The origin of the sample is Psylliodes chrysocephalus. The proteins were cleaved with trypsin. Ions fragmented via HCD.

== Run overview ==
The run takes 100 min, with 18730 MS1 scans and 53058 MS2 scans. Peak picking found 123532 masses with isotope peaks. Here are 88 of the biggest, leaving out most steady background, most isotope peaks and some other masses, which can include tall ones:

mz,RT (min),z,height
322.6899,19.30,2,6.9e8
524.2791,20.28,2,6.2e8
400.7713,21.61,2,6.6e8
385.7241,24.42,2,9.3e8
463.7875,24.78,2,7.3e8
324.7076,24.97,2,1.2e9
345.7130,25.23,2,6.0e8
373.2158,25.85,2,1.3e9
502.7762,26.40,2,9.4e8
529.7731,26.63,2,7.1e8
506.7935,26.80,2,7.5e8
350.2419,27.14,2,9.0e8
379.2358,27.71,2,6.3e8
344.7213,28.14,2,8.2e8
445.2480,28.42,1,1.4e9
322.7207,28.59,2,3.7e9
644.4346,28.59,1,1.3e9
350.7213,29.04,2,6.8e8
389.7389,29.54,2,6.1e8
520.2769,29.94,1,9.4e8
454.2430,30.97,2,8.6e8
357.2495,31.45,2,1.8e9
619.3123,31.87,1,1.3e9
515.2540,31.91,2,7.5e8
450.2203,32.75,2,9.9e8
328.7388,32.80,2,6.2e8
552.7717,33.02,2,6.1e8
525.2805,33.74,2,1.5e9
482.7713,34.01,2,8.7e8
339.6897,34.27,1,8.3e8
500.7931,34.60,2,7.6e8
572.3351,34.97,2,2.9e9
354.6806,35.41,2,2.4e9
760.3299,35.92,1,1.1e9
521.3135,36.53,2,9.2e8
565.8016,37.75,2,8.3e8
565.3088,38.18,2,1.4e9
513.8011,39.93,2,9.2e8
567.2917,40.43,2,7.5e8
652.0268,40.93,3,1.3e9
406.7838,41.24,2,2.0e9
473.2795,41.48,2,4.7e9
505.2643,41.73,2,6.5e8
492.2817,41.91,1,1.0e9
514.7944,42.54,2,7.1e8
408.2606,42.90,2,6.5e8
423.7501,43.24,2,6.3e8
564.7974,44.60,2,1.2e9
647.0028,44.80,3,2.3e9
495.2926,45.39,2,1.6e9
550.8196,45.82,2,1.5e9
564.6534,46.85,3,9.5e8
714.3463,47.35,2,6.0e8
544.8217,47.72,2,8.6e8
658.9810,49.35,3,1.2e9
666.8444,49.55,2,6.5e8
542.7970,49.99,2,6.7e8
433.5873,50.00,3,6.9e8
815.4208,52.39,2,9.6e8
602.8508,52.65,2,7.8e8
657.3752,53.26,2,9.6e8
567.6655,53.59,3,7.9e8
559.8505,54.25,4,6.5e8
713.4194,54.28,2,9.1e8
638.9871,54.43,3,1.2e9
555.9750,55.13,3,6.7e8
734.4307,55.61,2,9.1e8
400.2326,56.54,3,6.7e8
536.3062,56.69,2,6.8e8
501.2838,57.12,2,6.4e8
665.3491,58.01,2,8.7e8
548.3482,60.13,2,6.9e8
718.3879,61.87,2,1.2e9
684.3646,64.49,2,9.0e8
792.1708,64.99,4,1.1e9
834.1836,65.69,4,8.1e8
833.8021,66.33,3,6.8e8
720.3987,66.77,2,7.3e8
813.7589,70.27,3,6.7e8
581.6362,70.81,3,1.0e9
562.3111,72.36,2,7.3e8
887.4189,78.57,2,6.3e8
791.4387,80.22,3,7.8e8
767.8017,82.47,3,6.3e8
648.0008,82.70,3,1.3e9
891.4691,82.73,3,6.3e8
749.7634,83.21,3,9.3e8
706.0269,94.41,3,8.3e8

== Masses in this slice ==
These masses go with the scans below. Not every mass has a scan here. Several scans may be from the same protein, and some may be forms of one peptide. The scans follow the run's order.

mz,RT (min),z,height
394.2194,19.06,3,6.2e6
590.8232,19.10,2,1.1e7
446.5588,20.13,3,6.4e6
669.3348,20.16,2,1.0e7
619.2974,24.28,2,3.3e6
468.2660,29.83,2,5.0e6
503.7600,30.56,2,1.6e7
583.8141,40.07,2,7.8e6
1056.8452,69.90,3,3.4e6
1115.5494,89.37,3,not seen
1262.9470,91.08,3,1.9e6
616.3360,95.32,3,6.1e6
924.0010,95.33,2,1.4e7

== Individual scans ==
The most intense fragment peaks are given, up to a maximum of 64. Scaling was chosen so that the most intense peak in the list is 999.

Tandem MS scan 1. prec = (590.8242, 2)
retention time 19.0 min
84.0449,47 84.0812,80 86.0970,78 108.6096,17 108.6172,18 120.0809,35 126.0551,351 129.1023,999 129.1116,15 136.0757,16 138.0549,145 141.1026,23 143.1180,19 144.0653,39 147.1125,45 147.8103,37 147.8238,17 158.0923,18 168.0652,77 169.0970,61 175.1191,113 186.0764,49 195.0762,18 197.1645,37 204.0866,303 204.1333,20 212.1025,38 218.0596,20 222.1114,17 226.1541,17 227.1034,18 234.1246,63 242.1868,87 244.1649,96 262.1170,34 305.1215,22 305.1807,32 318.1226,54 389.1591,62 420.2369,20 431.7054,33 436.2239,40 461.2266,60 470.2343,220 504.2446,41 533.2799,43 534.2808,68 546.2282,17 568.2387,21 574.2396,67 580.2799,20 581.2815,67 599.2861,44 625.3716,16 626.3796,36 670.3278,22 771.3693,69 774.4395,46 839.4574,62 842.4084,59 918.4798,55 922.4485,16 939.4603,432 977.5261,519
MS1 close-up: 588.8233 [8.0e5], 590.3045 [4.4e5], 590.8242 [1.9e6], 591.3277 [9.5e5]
Possible peptides:
* IKPATAYMTGK (confidence 99%)
Source protein: Hydroxysteroid dehydrogenase-like protein 2 (PSYICH_LOCUS8619, A0A9P0GF12)
Fragment matches:
84.0812,imm. K-17
86.0970,imm. L/I
129.1023,y_1-18
136.0757,imm. Y
147.1125,y_1
204.1333,y_2
242.1868,b_2
305.1807,y_3
436.2239,y_4
461.2266,y_9-18^2
470.2343,y_9^2
504.2446,int(PATAY)
534.2808,y_10^2
581.2815,y_5-18
599.2861,y_5
670.3278,y_6
771.3693,y_7
842.4084,y_8
939.4603,y_9
977.5261,b_9

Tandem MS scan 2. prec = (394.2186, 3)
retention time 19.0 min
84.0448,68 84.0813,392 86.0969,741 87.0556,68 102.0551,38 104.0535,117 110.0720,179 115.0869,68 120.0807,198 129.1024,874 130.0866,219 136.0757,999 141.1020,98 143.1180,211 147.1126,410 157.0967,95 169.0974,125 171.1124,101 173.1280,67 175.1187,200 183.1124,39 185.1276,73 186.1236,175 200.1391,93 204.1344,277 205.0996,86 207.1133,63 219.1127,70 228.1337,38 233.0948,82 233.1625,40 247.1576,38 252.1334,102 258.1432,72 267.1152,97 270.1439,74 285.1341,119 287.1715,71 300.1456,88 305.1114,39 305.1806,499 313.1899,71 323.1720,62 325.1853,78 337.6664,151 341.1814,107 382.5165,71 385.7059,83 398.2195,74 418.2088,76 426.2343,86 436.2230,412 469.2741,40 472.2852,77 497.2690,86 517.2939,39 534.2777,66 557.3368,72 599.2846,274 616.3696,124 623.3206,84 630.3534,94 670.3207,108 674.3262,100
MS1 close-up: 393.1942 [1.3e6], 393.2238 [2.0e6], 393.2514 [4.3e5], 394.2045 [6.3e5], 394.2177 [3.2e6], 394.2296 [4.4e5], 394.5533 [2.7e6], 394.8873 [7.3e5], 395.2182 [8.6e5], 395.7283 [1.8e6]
Same neutral mass as scan 1, at another charge and at about the same time. The peaks in common include scan 1's y_1, y_2, y_3, y_4, y_5, y_6 and y_10^2.
Possible peptides:
* IKPATAYMTGK (confidence 99%)
Source protein: Hydroxysteroid dehydrogenase-like protein 2 (PSYICH_LOCUS8619, A0A9P0GF12)
Fragment matches:
84.0813,imm. K-17
86.0969,imm. L/I
104.0535,imm. M
129.1024,y_1-18
130.0866,y_1-17
136.0757,imm. Y
141.1020,int(PA-28)
147.1126,y_1
169.0974,int(PA)
186.1236,y_2-18
204.1344,y_2
205.0996,int(MT-28)
233.0948,int(MT)
247.1576,b_5-18^2
252.1334,int(PAT-18)
270.1439,int(PAT)
287.1715,y_3-18
300.1456,y_5^2
305.1806,y_3
341.1814,int(PATA)
418.2088,y_4-18
436.2230,y_4
534.2777,y_10^2
599.2846,y_5
670.3207,y_6

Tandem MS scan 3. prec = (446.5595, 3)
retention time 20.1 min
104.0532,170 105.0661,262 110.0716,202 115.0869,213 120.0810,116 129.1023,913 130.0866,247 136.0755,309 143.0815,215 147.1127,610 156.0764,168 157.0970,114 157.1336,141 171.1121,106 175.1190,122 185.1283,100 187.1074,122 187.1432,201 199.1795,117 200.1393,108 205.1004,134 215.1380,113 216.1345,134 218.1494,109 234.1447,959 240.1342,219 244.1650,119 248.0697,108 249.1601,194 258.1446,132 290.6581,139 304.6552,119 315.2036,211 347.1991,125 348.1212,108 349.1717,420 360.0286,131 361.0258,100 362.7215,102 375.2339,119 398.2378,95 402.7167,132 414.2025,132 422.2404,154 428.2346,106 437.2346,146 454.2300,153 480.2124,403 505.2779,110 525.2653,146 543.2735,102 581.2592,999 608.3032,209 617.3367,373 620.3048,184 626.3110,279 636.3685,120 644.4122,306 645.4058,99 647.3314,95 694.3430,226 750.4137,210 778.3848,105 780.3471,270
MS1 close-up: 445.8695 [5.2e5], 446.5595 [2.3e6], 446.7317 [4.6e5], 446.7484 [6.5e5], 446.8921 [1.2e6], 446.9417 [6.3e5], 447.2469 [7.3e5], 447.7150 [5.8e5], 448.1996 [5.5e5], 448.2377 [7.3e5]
Possible peptides:
* EKVDATLTMDSK (confidence 99%)
Source protein: Hydroxysteroid dehydrogenase-like protein 2 (PSYICH_LOCUS8619, A0A9P0GF12)
Fragment matches:
104.0532,imm. M
129.1023,y_1-18
130.0866,y_1-17
147.1127,y_1
216.1345,y_2-18
234.1447,y_2
240.1342,b_2-18
258.1446,b_2
348.1212,int(TMD)
349.1717,y_3
454.2300,b_4-18
480.2124,y_4
525.2653,b_5-18
543.2735,b_5
581.2592,y_5
626.3110,b_6-18
694.3430,y_6

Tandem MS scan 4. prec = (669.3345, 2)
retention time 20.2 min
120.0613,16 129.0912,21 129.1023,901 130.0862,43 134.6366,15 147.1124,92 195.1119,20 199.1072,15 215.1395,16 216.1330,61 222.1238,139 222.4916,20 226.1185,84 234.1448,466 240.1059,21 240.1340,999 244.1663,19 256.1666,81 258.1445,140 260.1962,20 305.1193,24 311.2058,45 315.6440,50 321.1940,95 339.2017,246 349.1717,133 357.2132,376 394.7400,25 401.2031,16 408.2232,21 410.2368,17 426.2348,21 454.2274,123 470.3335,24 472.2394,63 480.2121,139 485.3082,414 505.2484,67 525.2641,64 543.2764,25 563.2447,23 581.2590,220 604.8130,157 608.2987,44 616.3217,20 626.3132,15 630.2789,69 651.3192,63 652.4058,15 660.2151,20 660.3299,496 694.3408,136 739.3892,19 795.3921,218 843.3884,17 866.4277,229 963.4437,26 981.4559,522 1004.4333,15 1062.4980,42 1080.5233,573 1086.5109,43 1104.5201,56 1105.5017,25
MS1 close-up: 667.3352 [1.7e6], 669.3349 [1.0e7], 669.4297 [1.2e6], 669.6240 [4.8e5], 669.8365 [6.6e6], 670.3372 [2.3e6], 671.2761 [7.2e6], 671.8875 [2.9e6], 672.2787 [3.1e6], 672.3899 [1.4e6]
Same neutral mass as scan 3, at another charge and at about the same time. Shared peaks include scan 3's b_2, b_5, y_1, y_2, y_3, y_4, y_5 and y_6.
Possible peptides:
* EKVDATLTMDSK (confidence 99%)
Source protein: Hydroxysteroid dehydrogenase-like protein 2 (PSYICH_LOCUS8619, A0A9P0GF12)
Fragment matches:
129.1023,y_1-18
130.0862,y_1-17
147.1124,y_1
215.1395,int(TL)
216.1330,y_2-18
234.1448,y_2
240.1340,b_2-18
258.1445,b_2
339.2017,b_3-18
349.1717,y_3
357.2132,b_3
401.2031,int(DATL)
454.2274,b_4-18
472.2394,b_4
480.2121,y_4
525.2641,b_5-18
543.2764,b_5
563.2447,y_5-18
581.2590,y_5
604.8130,y_11^2
626.3132,b_6-18
660.3299,precursor-18^2
694.3408,y_6
795.3921,y_7
866.4277,y_8
963.4437,y_9-18
981.4559,y_9
1080.5233,y_10
1086.5109,b_10-18
1104.5201,b_10

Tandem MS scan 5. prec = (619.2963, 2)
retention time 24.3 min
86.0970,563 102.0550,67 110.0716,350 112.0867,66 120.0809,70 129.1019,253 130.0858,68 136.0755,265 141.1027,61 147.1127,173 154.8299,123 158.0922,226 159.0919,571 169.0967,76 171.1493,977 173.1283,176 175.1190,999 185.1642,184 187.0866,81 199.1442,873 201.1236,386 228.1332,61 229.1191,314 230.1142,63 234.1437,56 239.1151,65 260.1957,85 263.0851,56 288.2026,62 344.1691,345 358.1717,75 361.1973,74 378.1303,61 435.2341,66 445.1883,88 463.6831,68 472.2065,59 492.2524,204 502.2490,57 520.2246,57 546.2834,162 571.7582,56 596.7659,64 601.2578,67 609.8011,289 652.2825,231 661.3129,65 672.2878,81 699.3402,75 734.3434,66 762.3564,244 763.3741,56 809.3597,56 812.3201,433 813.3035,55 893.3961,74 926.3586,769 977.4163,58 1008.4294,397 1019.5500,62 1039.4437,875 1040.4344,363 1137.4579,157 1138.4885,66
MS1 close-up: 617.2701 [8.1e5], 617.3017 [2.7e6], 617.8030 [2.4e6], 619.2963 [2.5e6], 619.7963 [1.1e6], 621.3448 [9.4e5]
Possible peptides:
* VVINC(cam)C(cam)GPYR (confidence 98%)
Source protein: Saccharopine dehydrogenase NADP binding domain-containing protein (PSYICH_LOCUS12655, A0A9P0GJH3)
Fragment matches:
86.0970,imm. L/I
112.0867,imm. R-17
136.0755,imm. Y
158.0922,y_1-17
171.1493,a_2
175.1190,y_1
199.1442,b_2
228.1332,int(IN)
435.2341,y_3
463.6831,y_7^2
492.2524,y_4
520.2246,y_8^2
652.2825,y_5
812.3201,y_6
926.3586,y_7
1039.4437,y_8

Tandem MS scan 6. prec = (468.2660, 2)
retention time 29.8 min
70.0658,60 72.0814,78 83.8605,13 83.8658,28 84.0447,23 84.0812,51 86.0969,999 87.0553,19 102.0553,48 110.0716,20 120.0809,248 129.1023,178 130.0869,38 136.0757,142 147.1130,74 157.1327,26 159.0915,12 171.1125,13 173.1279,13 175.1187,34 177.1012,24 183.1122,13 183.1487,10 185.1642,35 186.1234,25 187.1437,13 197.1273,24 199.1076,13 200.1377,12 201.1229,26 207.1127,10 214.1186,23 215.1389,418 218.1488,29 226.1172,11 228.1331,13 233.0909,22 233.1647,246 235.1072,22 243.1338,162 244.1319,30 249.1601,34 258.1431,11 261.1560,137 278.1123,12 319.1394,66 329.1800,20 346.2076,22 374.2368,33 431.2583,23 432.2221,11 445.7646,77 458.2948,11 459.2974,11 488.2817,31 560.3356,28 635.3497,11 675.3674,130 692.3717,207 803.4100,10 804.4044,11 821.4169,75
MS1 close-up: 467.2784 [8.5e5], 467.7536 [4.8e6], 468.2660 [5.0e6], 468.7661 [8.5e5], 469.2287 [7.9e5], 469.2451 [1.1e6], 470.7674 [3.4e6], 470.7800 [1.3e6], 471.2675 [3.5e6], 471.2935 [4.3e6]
Possible peptides:
* LFDTIQAK (confidence 99%)
Source protein: Tetraspanin (PSYICH_LOCUS3922, A0A9P0G949)
Fragment matches:
84.0447,imm. Q-17
84.0812,imm. K-17
86.0969,imm. L/I
120.0809,imm. F
129.1023,y_1-18
130.0869,y_1-17
147.1130,y_1
187.1437,int(TI-28)
197.1273,int(TI-18)
200.1377,y_2-18
201.1229,y_2-17
215.1389,int(TI)
218.1488,y_2
233.1647,a_2
261.1560,b_2
329.1800,y_3-17
346.2076,y_3
459.2974,y_4
560.3356,y_5
675.3674,y_6
Likely also present: LEGFNLNK (2+, m/z 467.75): b_2 243.1338, y_3 374.2368, y_4 488.2817, y_5 635.3497, y_6 692.3717, y_7 821.4169

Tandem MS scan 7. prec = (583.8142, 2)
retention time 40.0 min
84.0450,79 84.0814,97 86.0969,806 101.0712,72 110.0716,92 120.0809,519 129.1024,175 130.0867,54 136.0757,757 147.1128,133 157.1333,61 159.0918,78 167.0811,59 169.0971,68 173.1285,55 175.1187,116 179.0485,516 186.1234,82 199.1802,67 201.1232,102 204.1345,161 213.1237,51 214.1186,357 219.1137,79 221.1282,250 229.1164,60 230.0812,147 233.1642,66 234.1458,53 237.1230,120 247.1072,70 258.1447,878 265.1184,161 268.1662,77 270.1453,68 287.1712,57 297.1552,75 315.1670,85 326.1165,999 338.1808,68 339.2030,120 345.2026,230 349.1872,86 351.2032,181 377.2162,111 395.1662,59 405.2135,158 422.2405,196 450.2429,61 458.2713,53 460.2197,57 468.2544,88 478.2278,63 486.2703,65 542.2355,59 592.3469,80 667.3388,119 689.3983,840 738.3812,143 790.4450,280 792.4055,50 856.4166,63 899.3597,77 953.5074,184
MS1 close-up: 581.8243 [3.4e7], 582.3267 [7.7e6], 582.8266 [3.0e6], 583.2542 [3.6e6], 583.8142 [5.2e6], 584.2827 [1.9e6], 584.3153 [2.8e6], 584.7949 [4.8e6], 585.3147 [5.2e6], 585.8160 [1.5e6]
Possible peptides:
* GGVYTPGIAFGK (confidence 99%)
Source protein: Saccharopine dehydrogenase NADP binding domain-containing protein (PSYICH_LOCUS12655, A0A9P0GJH3)
Fragment matches:
84.0814,imm. K-17
86.0969,imm. L/I
120.0809,imm. F
129.1024,y_1-18
130.0867,y_1-17
136.0757,imm. Y
147.1128,y_1
186.1234,a_3
204.1345,y_2
214.1186,b_3
219.1137,int(AF)
237.1230,int(YT-28)
247.1072,int(YT-18)
265.1184,int(YT)
268.1662,int(PGI)
339.2030,int(PGIA)
345.2026,y_7^2
351.2032,y_3
405.2135,y_4-17
422.2405,y_4
460.2197,b_5-18
468.2544,y_9-18^2
478.2278,b_5
486.2703,int(PGIAF)
592.3469,y_6
689.3983,y_7
790.4450,y_8
953.5074,y_9

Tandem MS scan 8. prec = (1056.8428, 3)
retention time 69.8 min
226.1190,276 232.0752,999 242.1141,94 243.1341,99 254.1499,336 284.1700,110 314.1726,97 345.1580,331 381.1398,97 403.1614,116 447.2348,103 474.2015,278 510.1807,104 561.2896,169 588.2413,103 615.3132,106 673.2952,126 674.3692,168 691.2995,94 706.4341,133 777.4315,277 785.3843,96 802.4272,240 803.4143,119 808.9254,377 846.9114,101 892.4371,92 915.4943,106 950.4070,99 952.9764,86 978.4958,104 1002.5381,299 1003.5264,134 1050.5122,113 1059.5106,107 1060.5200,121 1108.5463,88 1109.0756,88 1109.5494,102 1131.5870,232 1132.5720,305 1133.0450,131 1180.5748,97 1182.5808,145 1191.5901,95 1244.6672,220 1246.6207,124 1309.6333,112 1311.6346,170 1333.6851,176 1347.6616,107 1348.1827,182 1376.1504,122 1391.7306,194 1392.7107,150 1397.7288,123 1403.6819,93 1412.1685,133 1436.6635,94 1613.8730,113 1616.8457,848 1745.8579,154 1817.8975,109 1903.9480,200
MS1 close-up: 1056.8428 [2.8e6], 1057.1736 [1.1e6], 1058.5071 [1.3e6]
Possible peptides:
* AC(cam)IEAGANYVDVSAEPQFLESIQLNYHK at M+2 (confidence 90%)
* AC(cam)IEAGAN(deam)YVDVSAEPQFLESIQLNYHK at M+1 (confidence 5%)
Source protein: Saccharopine dehydrogenase NADP binding domain-containing protein (PSYICH_LOCUS12655, A0A9P0GJH3)
Fragment matches for the leading candidate:
226.1190,int(PQ)
232.0752,b_2
243.1341,int(IE)
284.1700,y_2
314.1726,int(IEA)
345.1580,b_3
403.1614,int(C(cam)IE)
447.2348,y_3
474.2015,b_4
615.3132,int(PQFLE)
673.2952,b_7
674.3692,y_5
785.3843,y_6-17
802.4272,y_6
808.9254,y_13^2
915.4943,y_7
950.4070,b_9
1002.5381,y_8
1050.5122,precursor-17^3
1059.5106,y_18^2
1109.0756,y_19^2
1131.5870,y_9
1244.6672,y_10
1311.6346,y_23^2
1391.7306,y_11
1616.8457,y_13
1745.8579,y_14
1903.9480,y_16

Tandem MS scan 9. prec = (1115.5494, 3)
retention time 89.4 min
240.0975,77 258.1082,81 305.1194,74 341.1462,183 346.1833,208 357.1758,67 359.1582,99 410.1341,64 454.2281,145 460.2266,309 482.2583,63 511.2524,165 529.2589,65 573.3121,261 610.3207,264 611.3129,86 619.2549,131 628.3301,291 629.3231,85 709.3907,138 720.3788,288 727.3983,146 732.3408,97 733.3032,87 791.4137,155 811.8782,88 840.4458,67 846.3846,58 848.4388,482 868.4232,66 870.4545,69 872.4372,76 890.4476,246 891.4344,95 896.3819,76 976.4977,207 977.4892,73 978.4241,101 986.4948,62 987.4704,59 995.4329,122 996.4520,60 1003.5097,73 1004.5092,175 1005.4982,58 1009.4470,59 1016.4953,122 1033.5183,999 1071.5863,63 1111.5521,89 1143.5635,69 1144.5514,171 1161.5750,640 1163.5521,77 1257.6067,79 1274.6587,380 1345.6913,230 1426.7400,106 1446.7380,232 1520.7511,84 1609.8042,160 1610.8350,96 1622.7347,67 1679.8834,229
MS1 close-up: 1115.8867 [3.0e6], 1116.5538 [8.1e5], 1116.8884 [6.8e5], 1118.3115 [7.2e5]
Possible peptides:
* EQTLGVVYNPFMNELYTAIQGQGAFLNGNR (confidence 99%)
Source protein: Inositol-1-monophosphatase (PSYICH_LOCUS10373, A0A9P0D358)
Fragment matches:
240.0975,b_2-18
258.1082,b_2
341.1462,b_3-18
346.1833,y_3
357.1758,int(NEL)
359.1582,b_3
454.2281,b_4-18
460.2266,y_4
511.2524,b_5-18
529.2589,b_5
573.3121,y_5
610.3207,b_6-18
619.2549,int(PFMNE)
628.3301,b_6
629.3231,y_12-17^2
709.3907,b_7-18
720.3788,y_6
727.3983,b_7
732.3408,int(PFMNEL)
791.4137,y_7
848.4388,y_8
976.4977,y_9
986.4948,b_9-18
987.4704,b_9-17
1004.5092,b_9
1016.4953,y_10-17
1033.5183,y_10
1144.5514,y_11-17
1161.5750,y_11
1274.6587,y_12
1345.6913,y_13
1446.7380,y_14
1609.8042,y_15
1622.7347,b_14

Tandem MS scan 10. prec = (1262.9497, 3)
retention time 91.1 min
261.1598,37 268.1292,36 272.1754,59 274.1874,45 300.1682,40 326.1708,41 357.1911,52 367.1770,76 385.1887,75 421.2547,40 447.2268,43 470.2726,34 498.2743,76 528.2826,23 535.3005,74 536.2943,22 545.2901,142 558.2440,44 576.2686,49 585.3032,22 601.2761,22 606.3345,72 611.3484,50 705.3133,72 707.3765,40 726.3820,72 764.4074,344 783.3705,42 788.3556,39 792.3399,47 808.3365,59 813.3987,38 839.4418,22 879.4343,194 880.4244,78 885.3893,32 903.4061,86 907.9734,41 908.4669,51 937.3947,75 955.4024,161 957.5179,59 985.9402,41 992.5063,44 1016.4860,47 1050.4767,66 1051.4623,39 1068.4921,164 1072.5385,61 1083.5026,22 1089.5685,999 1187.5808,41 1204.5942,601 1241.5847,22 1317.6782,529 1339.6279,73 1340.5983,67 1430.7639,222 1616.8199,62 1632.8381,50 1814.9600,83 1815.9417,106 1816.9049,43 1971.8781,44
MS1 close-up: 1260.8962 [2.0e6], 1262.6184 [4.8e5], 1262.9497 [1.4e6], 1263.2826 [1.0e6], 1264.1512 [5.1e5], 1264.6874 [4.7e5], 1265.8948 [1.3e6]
Possible peptides:
* FIGEEESYIN(deam)GVSELTNSPTWIIDPIDGTANFVR at M+2 (confidence 65%)
* FIGEEESYINGVSELTN(deam)SPTWIIDPIDGTANFVR at M+2 (confidence 20%)
* FIGEEESYINGVSELTNSPTWIIDPIDGTANFVR at M+3 (confidence 5%)
Source protein: Inositol-1-monophosphatase (PSYICH_LOCUS10373, A0A9P0D358)
Fragment matches for the leading candidate:
261.1598,b_2
274.1874,y_2
300.1682,b_3-18
326.1708,int(IDP)
367.1770,int(PTW-18)
385.1887,int(PTW)
421.2547,y_3
447.2268,b_4
498.2743,int(PTWI)
528.2826,int(WIID)
535.3005,y_4
545.2901,y_10^2
576.2686,b_5
606.3345,y_5
705.3133,b_6
707.3765,y_6
726.3820,int(PTWIID)
764.4074,y_7
792.3399,b_7
879.4343,y_8
907.9734,y_16^2
908.4669,y_16^2 13C
937.3947,b_8-18
955.4024,b_8
992.5063,y_9
1050.4767,b_9-18
1068.4921,b_9
1072.5385,y_10-17
1089.5685,y_10
1187.5808,y_11-17
1204.5942,y_11
1317.6782,y_12
1339.6279,b_12
1430.7639,y_13
1616.8199,y_14
1814.9600,y_16

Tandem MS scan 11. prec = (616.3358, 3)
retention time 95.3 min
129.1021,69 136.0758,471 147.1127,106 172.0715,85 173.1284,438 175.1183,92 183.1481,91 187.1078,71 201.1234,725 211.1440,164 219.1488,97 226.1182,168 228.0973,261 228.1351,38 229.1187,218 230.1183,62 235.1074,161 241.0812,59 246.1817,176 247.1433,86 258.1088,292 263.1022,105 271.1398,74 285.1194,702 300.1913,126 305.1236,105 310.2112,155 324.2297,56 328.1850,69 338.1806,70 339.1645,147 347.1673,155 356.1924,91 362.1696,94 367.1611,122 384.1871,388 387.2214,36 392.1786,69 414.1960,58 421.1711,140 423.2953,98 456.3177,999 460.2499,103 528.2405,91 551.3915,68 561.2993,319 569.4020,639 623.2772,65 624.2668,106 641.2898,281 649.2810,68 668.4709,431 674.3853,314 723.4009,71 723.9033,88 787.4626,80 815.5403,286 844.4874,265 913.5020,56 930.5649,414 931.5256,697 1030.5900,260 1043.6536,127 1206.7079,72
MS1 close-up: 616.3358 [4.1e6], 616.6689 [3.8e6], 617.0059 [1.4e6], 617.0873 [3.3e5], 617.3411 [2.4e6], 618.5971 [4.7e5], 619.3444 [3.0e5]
Possible peptides:
* (ac)-ANGVQEYLDFVLPLVK (confidence 99%)
Source protein: Inositol-1-monophosphatase (PSYICH_LOCUS10373, A0A9P0D358)
Fragment matches:
129.1021,y_1-18
136.0758,imm. Y
147.1127,y_1
172.0715,int(NG)
183.1481,int(LP-28)
201.1234,int(LD-28)
211.1440,int(LP)
219.1488,int(FV-28)
228.0973,b_2
228.1351,int(VQ)
229.1187,int(LD)
235.1074,int(DF-28)
246.1817,y_2
247.1433,int(FV)
258.1088,int(QE)
263.1022,int(DF)
271.1398,int(NGV)
285.1194,b_3
310.2112,int(VLP)
324.2297,int(LPL)
356.1924,a_4
362.1696,int(DFV)
367.1611,b_4-17
384.1871,b_4
392.1786,int(YLD)
414.1960,int(GVQE)
421.1711,int(QEY)
423.2953,int(VLPL)
456.3177,y_4
569.4020,y_5
623.2772,b_6-18
624.2668,b_6-17
641.2898,b_6
668.4709,y_6
723.4009,y_12-18^2
723.9033,y_12-17^2
815.5403,y_7
930.5649,y_8
1043.6536,y_9
1206.7079,y_10

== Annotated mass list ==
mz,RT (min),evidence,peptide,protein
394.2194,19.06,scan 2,IKPATAYMTGK,Hydroxysteroid dehydrogenase-like protein 2 (A0A9P0GF12)
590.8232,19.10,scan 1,IKPATAYMTGK,Hydroxysteroid dehydrogenase-like protein 2 (A0A9P0GF12)
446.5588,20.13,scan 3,EKVDATLTMDSK,Hydroxysteroid dehydrogenase-like protein 2 (A0A9P0GF12)
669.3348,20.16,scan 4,EKVDATLTMDSK,Hydroxysteroid dehydrogenase-like protein 2 (A0A9P0GF12)
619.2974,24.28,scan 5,VVINC(cam)C(cam)GPYR,Saccharopine dehydrogenase NADP binding domain-containing protein (A0A9P0GJH3)
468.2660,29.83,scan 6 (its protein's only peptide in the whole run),LFDTIQAK,Tetraspanin (A0A9P0G949) (rests on one peptide)
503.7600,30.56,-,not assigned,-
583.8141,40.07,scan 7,GGVYTPGIAFGK,Saccharopine dehydrogenase NADP binding domain-containing protein (A0A9P0GJH3)
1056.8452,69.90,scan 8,AC(cam)IEAGANYVDVSAEPQFLESIQLNYHK at M+2,Saccharopine dehydrogenase NADP binding domain-containing protein (A0A9P0GJH3)
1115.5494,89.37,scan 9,EQTLGVVYNPFMNELYTAIQGQGAFLNGNR,Inositol-1-monophosphatase (A0A9P0D358)
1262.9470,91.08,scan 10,FIGEEESYIN(deam)GVSELTNSPTWIIDPIDGTANFVR at M+2 (uncertain),Inositol-1-monophosphatase (A0A9P0D358)
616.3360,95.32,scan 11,(ac)-ANGVQEYLDFVLPLVK,Inositol-1-monophosphatase (A0A9P0D358)
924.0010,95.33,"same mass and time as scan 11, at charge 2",(ac)-ANGVQEYLDFVLPLVK,Inositol-1-monophosphatase (A0A9P0D358)

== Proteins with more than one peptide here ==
- Scans 1, 2, 3 and 4: 2 peptides of Hydroxysteroid dehydrogenase-like protein 2 (PSYICH_LOCUS8619, A0A9P0GF12). These scans cover residues 361-372 and 382-392 of its 416 residues.
- Scans 5, 7 and 8: 3 peptides of Saccharopine dehydrogenase NADP binding domain-containing protein (PSYICH_LOCUS12655, A0A9P0GJH3). These scans cover residues 90-99, 108-135 and 398-409 of its 431 residues.
- Scans 9, 10 and 11: 3 peptides of Inositol-1-monophosphatase (PSYICH_LOCUS10373, A0A9P0D358). These scans cover residues 2-17, 65-98 and 114-143 of its 282 residues.